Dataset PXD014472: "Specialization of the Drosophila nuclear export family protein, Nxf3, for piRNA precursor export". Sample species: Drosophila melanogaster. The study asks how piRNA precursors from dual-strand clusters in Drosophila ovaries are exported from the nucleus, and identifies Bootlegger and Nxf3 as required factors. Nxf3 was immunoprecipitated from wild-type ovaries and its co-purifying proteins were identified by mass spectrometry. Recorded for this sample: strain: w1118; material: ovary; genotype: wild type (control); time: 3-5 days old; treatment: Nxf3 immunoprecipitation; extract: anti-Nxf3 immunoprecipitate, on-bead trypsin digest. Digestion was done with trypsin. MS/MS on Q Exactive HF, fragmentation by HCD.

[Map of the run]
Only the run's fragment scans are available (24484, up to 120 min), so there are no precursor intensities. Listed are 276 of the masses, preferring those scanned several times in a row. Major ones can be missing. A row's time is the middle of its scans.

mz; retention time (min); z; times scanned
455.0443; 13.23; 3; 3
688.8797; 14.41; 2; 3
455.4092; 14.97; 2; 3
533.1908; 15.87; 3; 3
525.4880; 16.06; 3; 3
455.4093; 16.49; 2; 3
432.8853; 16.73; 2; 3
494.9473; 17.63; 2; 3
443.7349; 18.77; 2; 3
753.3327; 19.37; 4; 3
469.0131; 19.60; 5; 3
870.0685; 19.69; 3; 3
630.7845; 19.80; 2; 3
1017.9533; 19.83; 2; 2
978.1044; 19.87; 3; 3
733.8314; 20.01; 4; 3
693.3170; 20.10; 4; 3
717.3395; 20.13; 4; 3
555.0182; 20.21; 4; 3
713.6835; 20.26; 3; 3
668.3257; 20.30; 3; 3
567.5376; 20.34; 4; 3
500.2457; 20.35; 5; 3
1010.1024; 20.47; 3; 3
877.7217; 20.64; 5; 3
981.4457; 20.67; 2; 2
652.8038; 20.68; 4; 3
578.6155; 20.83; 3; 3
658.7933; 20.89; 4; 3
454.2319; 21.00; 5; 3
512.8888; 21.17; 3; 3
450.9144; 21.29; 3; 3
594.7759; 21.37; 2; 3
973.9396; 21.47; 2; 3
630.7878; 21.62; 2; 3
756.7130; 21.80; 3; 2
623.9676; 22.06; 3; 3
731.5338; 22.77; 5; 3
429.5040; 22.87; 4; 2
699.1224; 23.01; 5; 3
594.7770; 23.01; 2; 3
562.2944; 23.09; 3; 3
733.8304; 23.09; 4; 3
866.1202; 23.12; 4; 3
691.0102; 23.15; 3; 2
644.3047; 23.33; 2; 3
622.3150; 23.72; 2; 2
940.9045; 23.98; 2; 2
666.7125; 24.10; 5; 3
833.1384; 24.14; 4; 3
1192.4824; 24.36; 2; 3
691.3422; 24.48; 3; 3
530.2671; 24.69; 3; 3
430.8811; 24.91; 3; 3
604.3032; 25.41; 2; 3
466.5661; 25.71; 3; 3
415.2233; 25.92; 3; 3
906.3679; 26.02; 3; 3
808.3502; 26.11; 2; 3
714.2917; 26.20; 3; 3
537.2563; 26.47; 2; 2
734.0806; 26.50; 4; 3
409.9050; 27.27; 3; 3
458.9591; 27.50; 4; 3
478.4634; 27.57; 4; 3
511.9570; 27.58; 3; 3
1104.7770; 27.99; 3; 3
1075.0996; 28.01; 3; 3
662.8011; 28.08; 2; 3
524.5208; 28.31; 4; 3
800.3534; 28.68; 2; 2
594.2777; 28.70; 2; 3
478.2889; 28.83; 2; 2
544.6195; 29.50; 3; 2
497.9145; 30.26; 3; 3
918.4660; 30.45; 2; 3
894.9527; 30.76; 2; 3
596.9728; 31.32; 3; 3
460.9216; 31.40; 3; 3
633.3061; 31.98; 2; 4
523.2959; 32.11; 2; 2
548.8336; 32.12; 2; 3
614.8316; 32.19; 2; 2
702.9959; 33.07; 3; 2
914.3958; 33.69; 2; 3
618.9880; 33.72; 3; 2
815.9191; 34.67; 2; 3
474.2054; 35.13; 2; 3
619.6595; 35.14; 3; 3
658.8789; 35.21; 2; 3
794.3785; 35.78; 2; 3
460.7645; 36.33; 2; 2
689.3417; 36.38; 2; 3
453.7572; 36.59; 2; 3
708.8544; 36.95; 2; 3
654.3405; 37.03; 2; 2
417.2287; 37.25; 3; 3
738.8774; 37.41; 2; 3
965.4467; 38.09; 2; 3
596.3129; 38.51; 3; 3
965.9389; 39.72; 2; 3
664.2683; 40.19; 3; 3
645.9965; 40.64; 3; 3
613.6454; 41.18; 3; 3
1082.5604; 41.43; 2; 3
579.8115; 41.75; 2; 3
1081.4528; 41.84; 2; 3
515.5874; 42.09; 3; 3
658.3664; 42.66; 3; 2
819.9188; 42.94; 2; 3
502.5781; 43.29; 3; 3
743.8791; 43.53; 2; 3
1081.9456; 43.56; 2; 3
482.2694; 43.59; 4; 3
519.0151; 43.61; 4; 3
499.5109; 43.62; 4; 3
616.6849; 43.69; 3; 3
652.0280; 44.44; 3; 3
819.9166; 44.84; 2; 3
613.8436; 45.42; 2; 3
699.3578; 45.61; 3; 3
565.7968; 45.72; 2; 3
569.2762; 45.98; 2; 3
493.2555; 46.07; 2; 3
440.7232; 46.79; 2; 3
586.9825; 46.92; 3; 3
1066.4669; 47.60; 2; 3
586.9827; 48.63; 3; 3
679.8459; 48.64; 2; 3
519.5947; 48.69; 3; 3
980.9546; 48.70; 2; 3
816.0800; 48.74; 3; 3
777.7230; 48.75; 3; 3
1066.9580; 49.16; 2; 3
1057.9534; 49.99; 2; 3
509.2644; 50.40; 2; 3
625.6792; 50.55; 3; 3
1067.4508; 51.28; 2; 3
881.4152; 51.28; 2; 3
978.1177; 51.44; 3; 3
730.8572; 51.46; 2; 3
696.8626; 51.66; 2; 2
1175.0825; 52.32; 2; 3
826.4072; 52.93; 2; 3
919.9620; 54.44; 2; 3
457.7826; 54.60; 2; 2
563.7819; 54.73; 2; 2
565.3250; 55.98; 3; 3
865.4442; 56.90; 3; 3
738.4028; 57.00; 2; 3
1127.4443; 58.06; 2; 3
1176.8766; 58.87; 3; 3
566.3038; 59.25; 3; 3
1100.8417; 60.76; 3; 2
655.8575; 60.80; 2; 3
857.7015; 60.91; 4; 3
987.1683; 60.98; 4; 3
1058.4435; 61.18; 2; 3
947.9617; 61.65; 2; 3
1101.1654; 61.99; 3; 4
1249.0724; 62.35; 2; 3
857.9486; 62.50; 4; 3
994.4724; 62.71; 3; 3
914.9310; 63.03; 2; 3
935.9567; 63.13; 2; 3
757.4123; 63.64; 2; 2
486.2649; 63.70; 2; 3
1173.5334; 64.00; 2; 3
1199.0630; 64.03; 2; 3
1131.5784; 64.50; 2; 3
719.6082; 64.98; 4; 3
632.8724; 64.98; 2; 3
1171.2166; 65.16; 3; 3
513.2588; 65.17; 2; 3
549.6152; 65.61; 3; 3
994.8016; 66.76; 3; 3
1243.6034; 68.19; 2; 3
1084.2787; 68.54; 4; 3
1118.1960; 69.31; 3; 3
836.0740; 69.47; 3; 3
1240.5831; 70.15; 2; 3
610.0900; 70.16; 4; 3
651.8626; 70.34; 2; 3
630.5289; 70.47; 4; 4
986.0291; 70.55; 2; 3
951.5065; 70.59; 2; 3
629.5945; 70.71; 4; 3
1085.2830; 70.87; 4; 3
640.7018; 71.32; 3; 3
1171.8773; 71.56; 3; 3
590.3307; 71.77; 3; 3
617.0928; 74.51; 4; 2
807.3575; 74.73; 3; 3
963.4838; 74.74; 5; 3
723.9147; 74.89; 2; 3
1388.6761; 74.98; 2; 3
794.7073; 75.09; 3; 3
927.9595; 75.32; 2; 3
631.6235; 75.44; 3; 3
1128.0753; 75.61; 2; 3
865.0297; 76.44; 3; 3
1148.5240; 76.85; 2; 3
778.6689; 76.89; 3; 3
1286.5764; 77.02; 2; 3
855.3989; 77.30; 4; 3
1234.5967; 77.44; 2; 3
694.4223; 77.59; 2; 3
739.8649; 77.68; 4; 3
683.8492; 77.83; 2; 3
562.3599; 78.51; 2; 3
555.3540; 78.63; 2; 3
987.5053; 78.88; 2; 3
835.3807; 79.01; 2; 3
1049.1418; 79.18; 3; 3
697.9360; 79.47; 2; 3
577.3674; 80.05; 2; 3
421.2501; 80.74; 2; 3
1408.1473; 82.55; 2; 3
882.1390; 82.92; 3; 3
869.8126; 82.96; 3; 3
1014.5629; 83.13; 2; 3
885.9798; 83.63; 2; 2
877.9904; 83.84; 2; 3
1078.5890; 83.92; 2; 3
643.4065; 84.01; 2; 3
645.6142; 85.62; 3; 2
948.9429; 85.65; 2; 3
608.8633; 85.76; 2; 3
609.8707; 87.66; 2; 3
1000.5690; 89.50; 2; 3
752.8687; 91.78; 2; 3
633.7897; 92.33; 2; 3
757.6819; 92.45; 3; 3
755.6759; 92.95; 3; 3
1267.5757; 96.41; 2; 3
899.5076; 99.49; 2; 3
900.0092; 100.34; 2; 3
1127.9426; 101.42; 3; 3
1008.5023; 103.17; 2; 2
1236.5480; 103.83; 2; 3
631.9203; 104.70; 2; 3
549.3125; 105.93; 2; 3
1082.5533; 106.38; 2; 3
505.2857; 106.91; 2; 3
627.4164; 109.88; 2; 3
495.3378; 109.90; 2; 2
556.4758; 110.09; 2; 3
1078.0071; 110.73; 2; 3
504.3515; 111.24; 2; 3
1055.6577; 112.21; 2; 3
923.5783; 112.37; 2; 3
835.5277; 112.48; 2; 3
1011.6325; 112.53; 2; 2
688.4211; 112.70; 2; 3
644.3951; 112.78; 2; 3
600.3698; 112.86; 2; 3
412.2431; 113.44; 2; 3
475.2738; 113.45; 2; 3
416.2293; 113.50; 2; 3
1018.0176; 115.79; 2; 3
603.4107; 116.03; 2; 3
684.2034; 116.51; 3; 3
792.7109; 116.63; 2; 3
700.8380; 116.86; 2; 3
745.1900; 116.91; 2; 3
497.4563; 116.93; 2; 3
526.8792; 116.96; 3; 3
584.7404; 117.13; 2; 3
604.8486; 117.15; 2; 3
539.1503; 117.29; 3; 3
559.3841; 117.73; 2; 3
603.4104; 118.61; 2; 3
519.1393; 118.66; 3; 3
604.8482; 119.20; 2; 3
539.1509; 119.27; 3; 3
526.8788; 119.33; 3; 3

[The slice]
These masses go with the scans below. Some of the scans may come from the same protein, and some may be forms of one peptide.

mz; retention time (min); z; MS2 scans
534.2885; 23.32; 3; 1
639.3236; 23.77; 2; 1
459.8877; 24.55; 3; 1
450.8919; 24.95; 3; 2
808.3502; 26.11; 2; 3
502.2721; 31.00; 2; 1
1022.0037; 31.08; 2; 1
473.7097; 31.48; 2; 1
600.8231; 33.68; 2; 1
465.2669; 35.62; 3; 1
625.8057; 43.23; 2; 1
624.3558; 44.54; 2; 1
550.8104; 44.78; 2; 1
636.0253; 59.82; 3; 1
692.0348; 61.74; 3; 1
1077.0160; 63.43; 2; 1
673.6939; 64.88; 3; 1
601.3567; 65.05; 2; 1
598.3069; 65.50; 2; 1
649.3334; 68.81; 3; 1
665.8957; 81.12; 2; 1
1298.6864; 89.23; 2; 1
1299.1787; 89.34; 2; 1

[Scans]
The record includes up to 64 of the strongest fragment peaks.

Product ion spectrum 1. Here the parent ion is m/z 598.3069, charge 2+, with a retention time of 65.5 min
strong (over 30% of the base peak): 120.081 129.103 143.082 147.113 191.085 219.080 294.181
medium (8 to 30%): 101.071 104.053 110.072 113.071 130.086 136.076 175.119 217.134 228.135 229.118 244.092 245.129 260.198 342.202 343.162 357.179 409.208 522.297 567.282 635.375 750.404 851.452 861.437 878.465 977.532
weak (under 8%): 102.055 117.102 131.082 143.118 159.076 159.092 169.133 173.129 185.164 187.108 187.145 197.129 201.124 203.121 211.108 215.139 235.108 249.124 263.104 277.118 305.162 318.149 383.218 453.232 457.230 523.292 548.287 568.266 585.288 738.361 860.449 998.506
Plausible peptides: {"SMVQDLLDFK": "99%"}
What each peak is:
- 147.113: y1
- 294.181: y2
- 409.208: y3
- 522.297: y4
- 635.375: y5
- 750.404: y6
- 878.465: y7
- 977.532: y8
- 219.080: b2
- 318.149: b3
- 129.103: y1-H2O
- 130.086: y1-NH3
- 860.449: y7-H2O
- 861.437: y7-NH3
- 191.085: a2
- 201.124: internal DL-CO
- 228.135: internal VQ
- 229.118: internal DL
- 235.108: internal DF-CO
- 244.092: internal QD
- 263.104: internal DF
- 342.202: internal DLL
- 343.162: internal VQD
- 357.179: internal QDL
- 457.230: internal DLLD
- 101.071: immonium Q
- 104.053: immonium M
- 120.081: immonium F

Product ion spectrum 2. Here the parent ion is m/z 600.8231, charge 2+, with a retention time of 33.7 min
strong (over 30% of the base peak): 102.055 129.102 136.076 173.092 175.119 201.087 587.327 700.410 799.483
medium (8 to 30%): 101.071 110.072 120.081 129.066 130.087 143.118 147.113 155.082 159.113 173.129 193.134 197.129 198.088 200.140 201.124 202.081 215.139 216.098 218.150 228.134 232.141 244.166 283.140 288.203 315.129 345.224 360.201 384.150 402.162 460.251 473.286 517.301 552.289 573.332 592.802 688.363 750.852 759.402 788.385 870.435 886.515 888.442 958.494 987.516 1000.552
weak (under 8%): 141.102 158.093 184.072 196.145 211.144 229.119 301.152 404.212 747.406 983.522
Plausible peptides: {"AENSVLNLQGR": "99%"}
What each peak is:
- 175.119: y1
- 232.141: y2
- 360.201: y3
- 473.286: y4
- 587.327: y5
- 700.410: y6
- 799.483: y7
- 886.515: y8
- 1000.552: y9
- 201.087: b2
- 315.129: b3
- 402.162: b4
- 158.093: y1-NH3
- 983.522: y9-NH3
- 384.150: b4-H2O
- 173.092: a2
- 283.140: internal NSV-H2O
- 301.152: internal NSV
- 101.071: immonium Q
- 102.055: immonium E

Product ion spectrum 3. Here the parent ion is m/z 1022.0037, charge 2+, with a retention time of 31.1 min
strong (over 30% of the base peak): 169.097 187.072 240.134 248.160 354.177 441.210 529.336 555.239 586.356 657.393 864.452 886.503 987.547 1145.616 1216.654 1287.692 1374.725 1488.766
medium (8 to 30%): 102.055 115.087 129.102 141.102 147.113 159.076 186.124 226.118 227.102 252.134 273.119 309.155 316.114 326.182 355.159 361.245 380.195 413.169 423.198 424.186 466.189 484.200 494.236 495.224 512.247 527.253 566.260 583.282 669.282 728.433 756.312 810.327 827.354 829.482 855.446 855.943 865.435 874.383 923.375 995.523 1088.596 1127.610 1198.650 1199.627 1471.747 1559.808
Plausible peptides: {"DAEPAANSAAGTTGTAAGPALTK": "99%"}
What each peak is:
- 147.113: y1
- 248.160: y2
- 361.245: y3
- 529.336: y5
- 586.356: y6
- 657.393: y7
- 728.433: y8
- 829.482: y9
- 886.503: y10
- 987.547: y11
- 1088.596: y12
- 1145.616: y13
- 1216.654: y14
- 1287.692: y15
- 1374.725: y16
- 1488.766: y17
- 1559.808: y18
- 864.452: y20 2+
- 187.072: b2
- 316.114: b3
- 413.169: b4
- 484.200: b5
- 555.239: b6
- 669.282: b7
- 756.312: b8
- 827.354: b9
- 129.102: y1-H2O
- 1127.610: y13-H2O
- 1198.650: y14-H2O
- 1199.627: y14-NH3
- 1471.747: y17-NH3
- 855.446: y20-H2O 2+
- 855.943: y20-NH3 2+
- 466.189: b5-H2O
- 810.327: b9-NH3
- 159.076: a2
- 141.102: internal PA-CO
- 169.097: internal PA
- 226.118: internal AGP
- 227.102: internal EP
- 240.134: internal PAA
- 273.119: internal ANS
- 354.177: internal PAAN
- 441.210: internal PAANS
- 512.247: internal PAANSA
- 102.055: immonium E

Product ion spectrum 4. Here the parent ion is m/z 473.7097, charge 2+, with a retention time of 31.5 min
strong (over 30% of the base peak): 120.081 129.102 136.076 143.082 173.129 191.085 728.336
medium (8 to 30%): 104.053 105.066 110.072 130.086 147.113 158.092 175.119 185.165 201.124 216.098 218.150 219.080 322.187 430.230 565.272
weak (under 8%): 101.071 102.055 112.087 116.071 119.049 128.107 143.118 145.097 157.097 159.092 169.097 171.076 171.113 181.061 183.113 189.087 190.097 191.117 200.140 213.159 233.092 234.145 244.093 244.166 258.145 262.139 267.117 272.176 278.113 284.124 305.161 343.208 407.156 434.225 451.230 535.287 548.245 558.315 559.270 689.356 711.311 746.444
Plausible peptides: {"SMYNEFR": "99%"}
What each peak is:
- 175.119: y1
- 322.187: y2
- 451.230: y3
- 565.272: y4
- 728.336: y5
- 219.080: b2
- 158.092: y1-NH3
- 305.161: y2-NH3
- 548.245: y4-NH3
- 711.311: y5-NH3
- 191.085: a2
- 216.098: internal NE-CO
- 244.093: internal NE
- 278.113: internal YN
- 407.156: internal YNE
- 102.055: immonium E
- 104.053: immonium M
- 112.087: immonium R-NH3
- 120.081: immonium F
- 136.076: immonium Y

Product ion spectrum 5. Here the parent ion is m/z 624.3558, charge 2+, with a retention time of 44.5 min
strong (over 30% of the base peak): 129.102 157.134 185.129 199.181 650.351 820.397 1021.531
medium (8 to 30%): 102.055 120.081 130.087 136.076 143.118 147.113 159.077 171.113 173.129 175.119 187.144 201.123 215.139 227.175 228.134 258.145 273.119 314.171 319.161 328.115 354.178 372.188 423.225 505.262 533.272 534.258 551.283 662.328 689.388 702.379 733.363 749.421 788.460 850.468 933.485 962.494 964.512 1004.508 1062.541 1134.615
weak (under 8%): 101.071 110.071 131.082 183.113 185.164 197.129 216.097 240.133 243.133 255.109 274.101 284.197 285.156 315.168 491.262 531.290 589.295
Plausible peptides: {"ILGNTVVQFEK": "99%"}
What each peak is:
- 147.113: y1
- 423.225: y3
- 551.283: y4
- 650.351: y5
- 749.421: y6
- 850.468: y7
- 964.512: y8
- 1021.531: y9
- 1134.615: y10
- 227.175: b2
- 284.197: b3
- 129.102: y1-H2O
- 130.087: y1-NH3
- 258.145: y2-H2O
- 533.272: y4-H2O
- 534.258: y4-NH3
- 1004.508: y9-NH3
- 199.181: a2
- 143.118: internal LG-CO
- 171.113: internal LG
- 173.129: internal TV-CO
- 183.113: internal TV-H2O
- 201.123: internal TV
- 216.097: internal NT
- 228.134: internal VQ
- 255.109: internal GNT-H2O
- 273.119: internal GNT
- 285.156: internal LGN
- 315.168: internal NTV
- 372.188: internal GNTV
- 101.071: immonium Q
- 102.055: immonium E
- 120.081: immonium F

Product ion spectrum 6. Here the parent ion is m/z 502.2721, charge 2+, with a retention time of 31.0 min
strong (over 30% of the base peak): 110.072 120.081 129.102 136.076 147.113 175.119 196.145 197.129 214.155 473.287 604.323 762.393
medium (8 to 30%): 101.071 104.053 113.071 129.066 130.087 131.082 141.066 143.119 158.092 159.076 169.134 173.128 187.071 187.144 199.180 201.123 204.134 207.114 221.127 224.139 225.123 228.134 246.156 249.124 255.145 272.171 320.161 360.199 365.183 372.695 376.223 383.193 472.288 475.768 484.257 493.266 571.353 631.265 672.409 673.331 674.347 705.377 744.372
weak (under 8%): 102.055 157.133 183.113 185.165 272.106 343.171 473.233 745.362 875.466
Plausible peptides: {"QIGTMLNAR": "99%"}
What each peak is:
- 175.119: y1
- 246.156: y2
- 360.199: y3
- 473.287: y4
- 604.323: y5
- 705.377: y6
- 762.393: y7
- 158.092: y1-NH3
- 343.171: y3-NH3
- 745.362: y7-NH3
- 372.695: y7-H2O 2+
- 224.139: b2-H2O
- 225.123: b2-NH3
- 383.193: b4-NH3
- 101.071: a1
- 214.155: a2
- 493.266: prec-H2O 2+
- 104.053: immonium M

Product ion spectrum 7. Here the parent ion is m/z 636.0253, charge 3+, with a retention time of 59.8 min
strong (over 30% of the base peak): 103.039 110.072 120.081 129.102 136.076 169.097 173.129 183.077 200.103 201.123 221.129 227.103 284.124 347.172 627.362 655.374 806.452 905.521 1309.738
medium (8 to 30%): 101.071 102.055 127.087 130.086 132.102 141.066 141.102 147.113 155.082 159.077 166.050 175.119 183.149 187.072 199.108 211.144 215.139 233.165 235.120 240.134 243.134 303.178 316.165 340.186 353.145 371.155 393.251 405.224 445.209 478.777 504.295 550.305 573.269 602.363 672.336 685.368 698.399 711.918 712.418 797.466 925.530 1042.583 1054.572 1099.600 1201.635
Plausible peptides: {"ISGPELPLGHVGFSLVQR": "99%"}
What each peak is:
- 175.119: y1
- 303.178: y2
- 602.363: y5
- 806.452: y7
- 905.521: y8
- 1042.583: y9
- 1099.600: y10
- 550.305: y10 2+
- 1309.738: y12
- 655.374: y12 2+
- 711.918: y13 2+
- 201.123: b2
- 240.134: b3-H2O
- 173.129: a2
- 284.124: internal GPE
- 340.186: internal PEL
- 371.155: internal SGPE
- 405.224: internal PLGH
- 504.295: internal PLGHV
- 101.071: immonium Q
- 102.055: immonium E
- 110.072: immonium H
- 120.081: immonium F
- 712.418: y13 2+ isotope

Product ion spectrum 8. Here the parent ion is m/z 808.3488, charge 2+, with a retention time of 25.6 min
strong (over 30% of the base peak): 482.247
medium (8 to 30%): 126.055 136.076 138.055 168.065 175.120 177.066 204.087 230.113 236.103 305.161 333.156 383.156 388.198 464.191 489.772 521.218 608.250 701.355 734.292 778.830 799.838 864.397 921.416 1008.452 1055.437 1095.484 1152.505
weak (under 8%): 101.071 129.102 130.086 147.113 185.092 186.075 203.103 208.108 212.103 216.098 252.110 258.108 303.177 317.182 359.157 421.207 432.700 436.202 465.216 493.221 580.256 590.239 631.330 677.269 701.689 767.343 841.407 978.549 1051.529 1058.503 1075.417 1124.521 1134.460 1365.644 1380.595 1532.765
Plausible peptides: {"TTTQEPYDSDEMAK": "60%", "another sequence or form": "40%"}
What each peak is:
- 147.113: y1
- 1055.437: y9
- 203.103: b2
- 129.102: y1-H2O
- 130.086: y1-NH3
- 185.092: b2-H2O
- 799.838: prec-NH3 2+
- 101.071: immonium Q
- 136.076: immonium Y

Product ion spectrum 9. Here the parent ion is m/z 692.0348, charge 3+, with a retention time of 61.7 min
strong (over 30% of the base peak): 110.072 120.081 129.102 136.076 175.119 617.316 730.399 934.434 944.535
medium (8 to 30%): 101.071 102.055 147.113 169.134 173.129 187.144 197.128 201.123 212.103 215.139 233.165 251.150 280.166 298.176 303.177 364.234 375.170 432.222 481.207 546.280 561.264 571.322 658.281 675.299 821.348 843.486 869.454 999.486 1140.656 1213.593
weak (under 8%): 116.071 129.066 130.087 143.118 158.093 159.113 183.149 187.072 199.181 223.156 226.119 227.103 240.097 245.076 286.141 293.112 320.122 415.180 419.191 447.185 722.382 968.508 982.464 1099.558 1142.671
Plausible peptides: {"KMDPEGYIPVTLIASFHR": "99%"}
What each peak is:
- 175.119: y1
- 546.280: y4
- 617.316: y5
- 730.399: y6
- 843.486: y7
- 944.535: y8
- 1140.656: y10
- 375.170: b3
- 658.281: b6
- 821.348: b7
- 934.434: b8
- 158.093: y1-NH3
- 1213.593: b11-H2O
- 169.134: internal PV-CO
- 173.129: internal VT-CO
- 187.072: internal EG
- 187.144: internal TL-CO
- 197.128: internal PV
- 201.123: internal VT
- 215.139: internal TL
- 227.103: internal PE
- 280.166: internal PVT-H2O
- 298.176: internal PVT
- 447.185: internal PEGY
- 102.055: immonium E
- 110.072: immonium H
- 120.081: immonium F
- 136.076: immonium Y

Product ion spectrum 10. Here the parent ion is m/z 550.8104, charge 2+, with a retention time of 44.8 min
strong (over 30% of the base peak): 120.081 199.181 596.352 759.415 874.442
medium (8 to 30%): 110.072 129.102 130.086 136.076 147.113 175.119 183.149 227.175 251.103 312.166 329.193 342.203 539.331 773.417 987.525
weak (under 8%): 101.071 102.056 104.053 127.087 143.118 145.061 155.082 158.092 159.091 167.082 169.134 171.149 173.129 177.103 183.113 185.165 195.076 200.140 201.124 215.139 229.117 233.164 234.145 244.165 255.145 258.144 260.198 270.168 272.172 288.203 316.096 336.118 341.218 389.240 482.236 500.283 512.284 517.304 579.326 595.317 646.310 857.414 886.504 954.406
Plausible peptides: {"LLDYGPIGPR": "99%"}
What each peak is:
- 175.119: y1
- 272.172: y2
- 329.193: y3
- 539.331: y5
- 270.168: y5 2+
- 596.352: y6
- 759.415: y7
- 874.442: y8
- 987.525: y9
- 227.175: b2
- 342.203: b3
- 158.092: y1-NH3
- 255.145: y2-NH3
- 312.166: y3-NH3
- 579.326: y6-NH3
- 857.414: y8-NH3
- 199.181: a2
- 127.087: internal GP-CO
- 155.082: internal GP
- 201.124: internal LD-CO
- 229.117: internal LD
- 336.118: internal DYG
- 136.076: immonium Y

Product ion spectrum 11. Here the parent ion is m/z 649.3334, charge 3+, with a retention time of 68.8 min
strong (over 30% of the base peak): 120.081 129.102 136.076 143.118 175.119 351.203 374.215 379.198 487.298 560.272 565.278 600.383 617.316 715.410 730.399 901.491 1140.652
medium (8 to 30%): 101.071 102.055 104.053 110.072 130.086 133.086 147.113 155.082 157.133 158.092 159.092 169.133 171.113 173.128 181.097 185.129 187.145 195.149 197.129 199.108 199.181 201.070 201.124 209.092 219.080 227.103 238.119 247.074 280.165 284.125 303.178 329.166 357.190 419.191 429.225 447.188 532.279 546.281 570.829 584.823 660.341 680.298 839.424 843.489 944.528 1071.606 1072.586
Relative to scan 9, this peptide measures about 128.10 Da lighter. Recurring here: that scan's y1, y4, y5, y6, y7, y8 and y10.
Plausible peptides: {"MDPEGYIPVTLIASFHR": "99%"}
What each peak is:
- 175.119: y1
- 546.281: y4
- 617.316: y5
- 730.399: y6
- 843.489: y7
- 944.528: y8
- 1140.652: y10
- 570.829: y10 2+
- 247.074: b2
- 158.092: y1-NH3
- 357.190: y6-NH3 2+
- 219.080: a2
- 284.125: internal PEG
- 447.188: internal PEGY
- 560.272: internal PEGYI
- 102.055: immonium E
- 104.053: immonium M
- 110.072: immonium H
- 120.081: immonium F
- 136.076: immonium Y

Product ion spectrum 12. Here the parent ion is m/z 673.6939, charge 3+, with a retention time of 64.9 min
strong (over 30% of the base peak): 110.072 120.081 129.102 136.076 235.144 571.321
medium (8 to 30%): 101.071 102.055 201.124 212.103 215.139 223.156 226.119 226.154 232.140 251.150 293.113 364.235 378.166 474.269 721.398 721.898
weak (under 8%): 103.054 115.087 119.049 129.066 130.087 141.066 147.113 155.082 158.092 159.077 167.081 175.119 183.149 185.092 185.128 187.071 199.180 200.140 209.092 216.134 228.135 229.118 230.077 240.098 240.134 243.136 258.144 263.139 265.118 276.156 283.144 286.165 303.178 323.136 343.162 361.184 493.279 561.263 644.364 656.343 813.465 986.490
Plausible peptides: {"YVDISPGPGLHYIFALEK": "90%"}
What each peak is:
- 147.113: y1
- 276.156: y2
- 644.364: y11 2+
- 721.398: y13 2+
- 263.139: b2
- 378.166: b3
- 129.102: y1-H2O
- 130.087: y1-NH3
- 258.144: y2-H2O
- 235.144: a2
- 212.103: internal GPG
- 102.055: immonium E
- 110.072: immonium H
- 120.081: immonium F
- 136.076: immonium Y
- 721.898: y13 2+ isotope

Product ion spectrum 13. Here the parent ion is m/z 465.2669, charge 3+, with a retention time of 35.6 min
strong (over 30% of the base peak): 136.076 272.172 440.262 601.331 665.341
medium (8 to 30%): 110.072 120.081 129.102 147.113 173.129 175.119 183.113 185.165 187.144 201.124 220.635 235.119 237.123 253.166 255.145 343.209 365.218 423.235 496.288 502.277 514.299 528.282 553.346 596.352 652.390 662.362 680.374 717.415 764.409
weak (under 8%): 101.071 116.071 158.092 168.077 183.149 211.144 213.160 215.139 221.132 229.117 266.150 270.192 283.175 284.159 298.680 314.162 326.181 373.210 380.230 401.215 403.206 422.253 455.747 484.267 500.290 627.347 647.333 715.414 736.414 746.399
Plausible peptides: {"SVRPRAPRGGSPR picked at isotope +1": "90%"}
What each peak is:
- 175.119: y1
- 272.172: y2
- 343.209: b3
- 440.262: b4
- 220.635: b4 2+
- 158.092: y1-NH3
- 255.145: y2-NH3
- 326.181: b3-NH3
- 422.253: b4-H2O
- 423.235: b4-NH3
- 601.331: b12-NH3 2+

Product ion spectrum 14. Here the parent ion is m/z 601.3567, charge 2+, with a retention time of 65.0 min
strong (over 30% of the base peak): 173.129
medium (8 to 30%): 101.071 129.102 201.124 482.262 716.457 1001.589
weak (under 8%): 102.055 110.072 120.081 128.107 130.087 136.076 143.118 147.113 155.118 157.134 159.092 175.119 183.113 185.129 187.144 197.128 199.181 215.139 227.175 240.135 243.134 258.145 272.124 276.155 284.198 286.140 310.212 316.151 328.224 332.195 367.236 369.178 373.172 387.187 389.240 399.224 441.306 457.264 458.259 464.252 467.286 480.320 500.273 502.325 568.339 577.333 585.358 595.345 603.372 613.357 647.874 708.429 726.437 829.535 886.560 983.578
Plausible peptides: {"TVDGLLTLIEK": "99%"}
What each peak is:
- 147.113: y1
- 276.155: y2
- 389.240: y3
- 502.325: y4
- 603.372: y5
- 716.457: y6
- 829.535: y7
- 886.560: y8
- 1001.589: y9
- 201.124: b2
- 316.151: b3
- 373.172: b4
- 129.102: y1-H2O
- 130.087: y1-NH3
- 258.145: y2-H2O
- 585.358: y5-H2O
- 983.578: y9-H2O
- 183.113: b2-H2O
- 173.129: a2
- 187.144: internal LT-CO
- 197.128: internal LT-H2O
- 199.181: internal LL-CO
- 215.139: internal LT
- 227.175: internal LL
- 243.134: internal IE
- 272.124: internal VDG
- 284.198: internal GLL
- 286.140: internal DGL
- 310.212: internal LLT-H2O
- 328.224: internal LLT
- 399.224: internal DGLL
- 441.306: internal LLTL
- 457.264: internal TLIE
- 102.055: immonium E

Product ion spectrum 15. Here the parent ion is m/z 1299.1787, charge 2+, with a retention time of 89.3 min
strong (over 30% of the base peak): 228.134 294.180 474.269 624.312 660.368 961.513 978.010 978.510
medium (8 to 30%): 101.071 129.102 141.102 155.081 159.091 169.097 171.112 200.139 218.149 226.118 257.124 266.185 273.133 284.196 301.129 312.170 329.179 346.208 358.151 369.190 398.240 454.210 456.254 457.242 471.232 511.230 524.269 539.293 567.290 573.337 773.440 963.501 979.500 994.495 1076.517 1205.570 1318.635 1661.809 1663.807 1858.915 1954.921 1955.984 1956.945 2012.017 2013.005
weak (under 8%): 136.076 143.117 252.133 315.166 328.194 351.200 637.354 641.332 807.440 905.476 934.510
Plausible peptides: {"GIINWGPPVTELLEDGMLSVQQAK picked at isotope +2": "99%"}
What each peak is:
- 218.149: y2
- 346.208: y3
- 474.269: y4
- 573.337: y5
- 660.368: y6
- 773.440: y7
- 961.513: y9
- 1205.570: y11
- 1661.809: y15
- 978.010: y18 2+
- 2012.017: y19
- 171.112: b2
- 284.196: b3
- 398.240: b4
- 641.332: b6
- 934.510: b9
- 129.102: y1-H2O
- 200.139: y2-H2O
- 328.194: y3-H2O
- 329.179: y3-NH3
- 456.254: y4-H2O
- 457.242: y4-NH3
- 266.185: b3-H2O
- 567.290: b5-NH3
- 624.312: b6-NH3
- 143.117: a2
- 155.081: internal GP
- 228.134: internal IN
- 252.133: internal GPP
- 257.124: internal QQ
- 273.133: internal NW-CO
- 294.180: internal PPV
- 301.129: internal NW
- 315.166: internal SVQ
- 351.200: internal GPPV
- 358.151: internal NWG
- 471.232: internal INWG
- 524.269: internal PPVTE
- 637.354: internal PPVTEL
- 101.071: immonium Q
- 159.091: immonium W
- 978.510: y18 2+ isotope
- 2013.005: y19 isotope

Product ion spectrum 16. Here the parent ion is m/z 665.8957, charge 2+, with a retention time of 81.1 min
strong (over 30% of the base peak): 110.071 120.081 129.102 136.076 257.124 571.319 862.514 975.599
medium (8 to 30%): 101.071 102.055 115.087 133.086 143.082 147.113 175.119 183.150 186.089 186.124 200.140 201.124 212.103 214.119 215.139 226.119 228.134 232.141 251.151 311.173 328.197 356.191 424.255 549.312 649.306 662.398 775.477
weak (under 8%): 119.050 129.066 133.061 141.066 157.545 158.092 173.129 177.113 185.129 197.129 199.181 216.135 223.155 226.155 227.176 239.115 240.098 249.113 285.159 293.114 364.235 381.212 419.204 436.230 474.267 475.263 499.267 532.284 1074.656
Plausible peptides: {"AANVISLLLNFR": "99%"}
What each peak is:
- 175.119: y1
- 436.230: y3
- 549.312: y4
- 662.398: y5
- 775.477: y6
- 862.514: y7
- 975.599: y8
- 1074.656: y9
- 143.082: b2
- 257.124: b3
- 356.191: b4
- 158.092: y1-NH3
- 419.204: y3-NH3
- 532.284: y4-NH3
- 239.115: b3-H2O
- 240.098: b3-NH3
- 115.087: a2
- 328.197: a4
- 173.129: internal IS-CO
- 186.089: internal AN
- 186.124: internal NV-CO
- 199.181: internal LL-CO
- 200.140: internal LN-CO
- 201.124: internal IS
- 214.119: internal NV
- 227.176: internal LL
- 228.134: internal LN
- 120.081: immonium F

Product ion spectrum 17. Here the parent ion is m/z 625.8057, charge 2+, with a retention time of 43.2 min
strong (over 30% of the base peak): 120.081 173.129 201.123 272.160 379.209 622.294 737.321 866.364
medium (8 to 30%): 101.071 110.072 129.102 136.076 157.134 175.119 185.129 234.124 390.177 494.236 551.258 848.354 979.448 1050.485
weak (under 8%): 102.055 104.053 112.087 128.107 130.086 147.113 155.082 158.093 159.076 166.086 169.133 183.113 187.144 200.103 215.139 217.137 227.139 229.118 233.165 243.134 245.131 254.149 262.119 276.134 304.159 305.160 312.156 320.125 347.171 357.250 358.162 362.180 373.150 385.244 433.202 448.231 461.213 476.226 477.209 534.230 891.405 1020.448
Plausible peptides: {"SLALEDAGN[Deamidated]GFR": "99%"}
What each peak is:
- 175.119: y1
- 379.209: y3
- 494.236: y4
- 551.258: y5
- 622.294: y6
- 737.321: y7
- 866.364: y8
- 979.448: y9
- 1050.485: y10
- 201.123: b2
- 272.160: b3
- 385.244: b4
- 158.093: y1-NH3
- 305.160: y2-NH3
- 362.180: y3-NH3
- 476.226: y4-H2O
- 477.209: y4-NH3
- 534.230: y5-NH3
- 848.354: y8-H2O
- 183.113: b2-H2O
- 254.149: b3-H2O
- 173.129: a2
- 357.250: a4
- 157.134: internal LA-CO
- 185.129: internal LA
- 215.139: internal LE-CO
- 243.134: internal LE
- 320.125: internal N[Deamidated]GF
- 358.162: internal LED
- 102.055: immonium E
- 112.087: immonium R-NH3
- 120.081: immonium F

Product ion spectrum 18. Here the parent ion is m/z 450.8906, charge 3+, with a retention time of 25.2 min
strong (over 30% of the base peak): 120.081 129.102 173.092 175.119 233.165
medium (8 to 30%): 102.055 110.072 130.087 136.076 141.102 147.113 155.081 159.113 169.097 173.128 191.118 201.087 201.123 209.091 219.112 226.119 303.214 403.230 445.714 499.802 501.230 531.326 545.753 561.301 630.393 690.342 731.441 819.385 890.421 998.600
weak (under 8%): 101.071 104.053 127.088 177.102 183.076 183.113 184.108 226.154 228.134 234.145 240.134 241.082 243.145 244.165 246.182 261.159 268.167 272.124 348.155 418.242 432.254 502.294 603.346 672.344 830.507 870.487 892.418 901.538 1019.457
Plausible peptides: {"LFAEAEEEEKR": "99%"}
What each peak is:
- 175.119: y1
- 303.214: y2
- 432.254: y3
- 561.301: y4
- 690.342: y5
- 819.385: y6
- 890.421: y7
- 445.714: y7 2+
- 1019.457: y8
- 545.753: y9 2+
- 261.159: b2
- 501.230: y8-H2O 2+
- 233.165: a2
- 272.124: internal AEA
- 348.155: internal FAE
- 102.055: immonium E
- 120.081: immonium F

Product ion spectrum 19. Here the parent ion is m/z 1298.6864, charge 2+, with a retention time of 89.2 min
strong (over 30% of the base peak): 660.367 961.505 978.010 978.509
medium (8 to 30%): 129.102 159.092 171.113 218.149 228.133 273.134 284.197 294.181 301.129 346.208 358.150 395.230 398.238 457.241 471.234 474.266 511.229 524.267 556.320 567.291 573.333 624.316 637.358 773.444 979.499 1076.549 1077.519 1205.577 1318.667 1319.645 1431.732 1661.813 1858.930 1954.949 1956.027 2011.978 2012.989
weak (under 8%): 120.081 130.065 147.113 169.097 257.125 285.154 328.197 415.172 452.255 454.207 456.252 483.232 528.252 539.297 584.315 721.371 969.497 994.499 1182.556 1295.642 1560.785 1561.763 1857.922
Plausible peptides: {"GIINWGPPVTELLEDGMLSVQQAK picked at isotope +1": "99%"}
What each peak is:
- 147.113: y1
- 218.149: y2
- 346.208: y3
- 474.266: y4
- 573.333: y5
- 660.367: y6
- 773.444: y7
- 961.505: y9
- 1076.549: y10
- 1205.577: y11
- 1318.667: y12
- 1431.732: y13
- 1560.785: y14
- 1661.813: y15
- 978.010: y18 2+
- 171.113: b2
- 284.197: b3
- 398.238: b4
- 584.315: b5
- 129.102: y1-H2O
- 328.197: y3-H2O
- 456.252: y4-H2O
- 457.241: y4-NH3
- 969.497: y18-NH3 2+
- 567.291: b5-NH3
- 624.316: b6-NH3
- 721.371: b7-NH3
- 556.320: a5
- 228.133: internal IN
- 257.125: internal QQ
- 273.134: internal NW-CO
- 294.181: internal PPV
- 301.129: internal NW
- 358.150: internal NWG
- 395.230: internal PPVT
- 471.234: internal INWG
- 524.267: internal PPVTE
- 637.358: internal PPVTEL
- 159.092: immonium W
- 978.509: y18 2+ isotope

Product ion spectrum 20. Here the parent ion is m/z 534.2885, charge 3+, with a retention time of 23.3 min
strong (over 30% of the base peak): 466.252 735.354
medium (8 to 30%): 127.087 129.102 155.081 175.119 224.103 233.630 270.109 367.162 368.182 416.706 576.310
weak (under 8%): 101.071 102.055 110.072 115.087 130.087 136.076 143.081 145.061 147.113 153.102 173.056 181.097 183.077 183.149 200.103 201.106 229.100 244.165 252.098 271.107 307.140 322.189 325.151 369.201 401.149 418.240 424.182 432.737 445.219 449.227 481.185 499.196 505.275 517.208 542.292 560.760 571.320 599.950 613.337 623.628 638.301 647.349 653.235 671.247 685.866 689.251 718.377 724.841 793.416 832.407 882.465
Plausible peptides: {"KAENVAPTAAAASSVGR picked at isotope +1": "90%"}
What each peak is:
- 175.119: y1
- 418.240: y4
- 505.275: y5
- 576.310: y6
- 647.349: y7
- 718.377: y8
- 542.292: b5
- 613.337: b6
- 882.465: b9
- 793.416: b8-H2O
- 432.737: b9-H2O 2+
- 102.055: immonium E

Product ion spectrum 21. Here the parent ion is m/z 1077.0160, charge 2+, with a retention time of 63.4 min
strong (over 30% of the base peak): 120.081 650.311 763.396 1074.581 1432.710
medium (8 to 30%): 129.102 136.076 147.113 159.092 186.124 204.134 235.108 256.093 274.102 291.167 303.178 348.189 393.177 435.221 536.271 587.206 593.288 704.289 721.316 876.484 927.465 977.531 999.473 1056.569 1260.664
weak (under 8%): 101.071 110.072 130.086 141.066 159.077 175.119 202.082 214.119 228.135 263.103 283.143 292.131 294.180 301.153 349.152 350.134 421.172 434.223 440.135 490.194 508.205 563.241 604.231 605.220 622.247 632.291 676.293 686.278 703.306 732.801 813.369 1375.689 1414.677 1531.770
Plausible peptides: {"ASDFSNVGDWPTLIGGTSGSGK": "99%"}
What each peak is:
- 147.113: y1
- 204.134: y2
- 291.167: y3
- 348.189: y4
- 435.221: y5
- 536.271: y6
- 593.288: y7
- 650.311: y8
- 763.396: y9
- 876.484: y10
- 977.531: y11
- 1074.581: y12
- 1260.664: y13
- 1375.689: y14
- 1432.710: y15
- 1531.770: y16
- 159.077: b2
- 274.102: b3
- 421.172: b4
- 508.205: b5
- 622.247: b6
- 721.316: b7
- 129.102: y1-H2O
- 130.086: y1-NH3
- 186.124: y2-H2O
- 1056.569: y12-H2O
- 141.066: b2-H2O
- 256.093: b3-H2O
- 490.194: b5-H2O
- 605.220: b6-NH3
- 703.306: b7-H2O
- 704.289: b7-NH3
- 393.177: a4
- 202.082: internal SN
- 214.119: internal NV
- 228.135: internal IGG
- 235.108: internal FS
- 263.103: internal DF
- 283.143: internal SNV-H2O
- 301.153: internal SNV
- 349.152: internal FSN
- 350.134: internal SDF
- 120.081: immonium F
- 159.092: immonium W

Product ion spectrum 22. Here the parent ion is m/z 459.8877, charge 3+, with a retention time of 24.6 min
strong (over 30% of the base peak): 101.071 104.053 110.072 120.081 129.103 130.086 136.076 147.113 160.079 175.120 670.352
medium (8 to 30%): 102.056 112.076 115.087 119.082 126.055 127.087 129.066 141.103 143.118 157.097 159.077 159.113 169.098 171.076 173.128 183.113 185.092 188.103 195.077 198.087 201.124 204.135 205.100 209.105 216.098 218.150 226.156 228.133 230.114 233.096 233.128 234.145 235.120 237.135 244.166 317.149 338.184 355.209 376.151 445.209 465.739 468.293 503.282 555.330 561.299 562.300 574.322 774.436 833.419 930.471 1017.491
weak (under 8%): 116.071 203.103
Plausible peptides: {"MTQSPYDSLHAK": "99%"}
What each peak is:
- 147.113: y1
- 218.150: y2
- 355.209: y3
- 468.293: y4
- 555.330: y5
- 670.352: y6
- 833.419: y7
- 930.471: y8
- 465.739: y8 2+
- 1017.491: y9
- 233.096: b2
- 129.103: y1-H2O
- 130.086: y1-NH3
- 201.124: y2-NH3
- 338.184: y3-NH3
- 205.100: a2
- 157.097: internal SP-CO
- 185.092: internal SP
- 188.103: internal QS-CO
- 198.087: internal QS-H2O
- 209.105: internal HA
- 216.098: internal QS
- 230.114: internal TQ
- 317.149: internal TQS
- 376.151: internal PYD
- 101.071: immonium Q
- 104.053: immonium M
- 110.072: immonium H
- 136.076: immonium Y

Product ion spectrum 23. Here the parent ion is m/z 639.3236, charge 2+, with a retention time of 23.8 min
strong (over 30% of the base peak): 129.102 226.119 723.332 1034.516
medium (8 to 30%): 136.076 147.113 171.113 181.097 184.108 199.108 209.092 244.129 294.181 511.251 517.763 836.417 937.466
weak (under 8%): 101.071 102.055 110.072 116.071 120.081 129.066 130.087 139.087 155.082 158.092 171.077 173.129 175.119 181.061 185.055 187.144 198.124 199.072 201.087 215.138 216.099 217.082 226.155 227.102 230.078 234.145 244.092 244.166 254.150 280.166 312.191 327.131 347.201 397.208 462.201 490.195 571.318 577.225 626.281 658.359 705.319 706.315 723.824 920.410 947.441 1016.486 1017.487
Plausible peptides: {"DKPTLPDNYSK": "99%"}
What each peak is:
- 147.113: y1
- 234.145: y2
- 397.208: y3
- 511.251: y4
- 626.281: y5
- 723.332: y6
- 836.417: y7
- 937.466: y8
- 1034.516: y9
- 517.763: y9 2+
- 244.129: b2
- 129.102: y1-H2O
- 130.087: y1-NH3
- 705.319: y6-H2O
- 1017.487: y9-NH3
- 226.119: b2-H2O
- 227.102: b2-NH3
- 171.113: internal PT-CO
- 181.097: internal PT-H2O
- 187.144: internal TL-CO
- 199.108: internal PT
- 215.138: internal TL
- 226.155: internal KP
- 230.078: internal DN
- 294.181: internal PTL-H2O
- 312.191: internal PTL
- 327.131: internal PDN
- 490.195: internal PDNY
- 577.225: internal PDNYS
- 136.076: immonium Y

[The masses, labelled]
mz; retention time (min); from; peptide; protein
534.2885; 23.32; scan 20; KAENVAPTAAAASSVGR picked at isotope +1; Cul4
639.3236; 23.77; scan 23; DKPTLPDNYSK; Cul4
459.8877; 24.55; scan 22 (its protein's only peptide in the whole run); MTQSPYDSLHAK; CG7766 (rests on one peptide)
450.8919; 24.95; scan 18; LFAEAEEEEKR; Nsf2 (or a close relative)
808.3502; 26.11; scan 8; TTTQEPYDSDEMAK (uncertain); Nsf2, if the peptide is right
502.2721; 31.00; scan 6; QIGTMLNAR; Nsf2 (or a close relative)
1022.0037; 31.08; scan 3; DAEPAANSAAGTTGTAAGPALTK; larp
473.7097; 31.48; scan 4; SMYNEFR; larp
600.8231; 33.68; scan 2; AENSVLNLQGR; Nsf2
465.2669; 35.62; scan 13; SVRPRAPRGGSPR picked at isotope +1; larp
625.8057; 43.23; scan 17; SLALEDAGN[Deamidated]GFR; larp
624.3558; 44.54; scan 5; ILGNTVVQFEK; Nsf2 (or a close relative)
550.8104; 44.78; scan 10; LLDYGPIGPR; Nsf2
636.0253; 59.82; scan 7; ISGPELPLGHVGFSLVQR; Nsf2
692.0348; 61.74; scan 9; KMDPEGYIPVTLIASFHR; larp
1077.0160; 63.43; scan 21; ASDFSNVGDWPTLIGGTSGSGK; larp
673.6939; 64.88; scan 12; YVDISPGPGLHYIFALEK; Nsf2
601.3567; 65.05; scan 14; TVDGLLTLIEK; Cul4
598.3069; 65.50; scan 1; SMVQDLLDFK; Cul4
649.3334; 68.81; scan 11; MDPEGYIPVTLIASFHR; larp
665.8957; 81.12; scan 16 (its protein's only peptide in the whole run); AANVISLLLNFR; whd (rests on one peptide)
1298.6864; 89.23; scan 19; GIINWGPPVTELLEDGMLSVQQAK picked at isotope +1; Nsf2
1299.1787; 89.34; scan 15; GIINWGPPVTELLEDGMLSVQQAK picked at isotope +2; Nsf2

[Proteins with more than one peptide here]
- Scans 1, 14, 20 and 23: 4 peptides of Cullin-4A (Cul4, Q5BI50). These scans cover residues 28-44, 109-119, 253-263 and 421-430 of its 821 residues.
- Scans 2, 5, 6, 7, 10, 12, 15, 18 and 19: 8 peptides of Vesicle-fusing ATPase 2 (Nsf2, P54351). These scans cover residues 38-73, 182-203, 277-285, 310-320, 511-534 and 613-622 of its 752 residues. 3 of the peptides could also come from a close relative. Scan 8 may belong here too.
- Scans 3, 4, 9, 11, 13, 17 and 21: 7 peptides of La-related protein 1 (larp, Q9VAW5). These scans cover residues 172-184, 404-425, 508-530, 755-772 and 1387-1405 of its 1673 residues.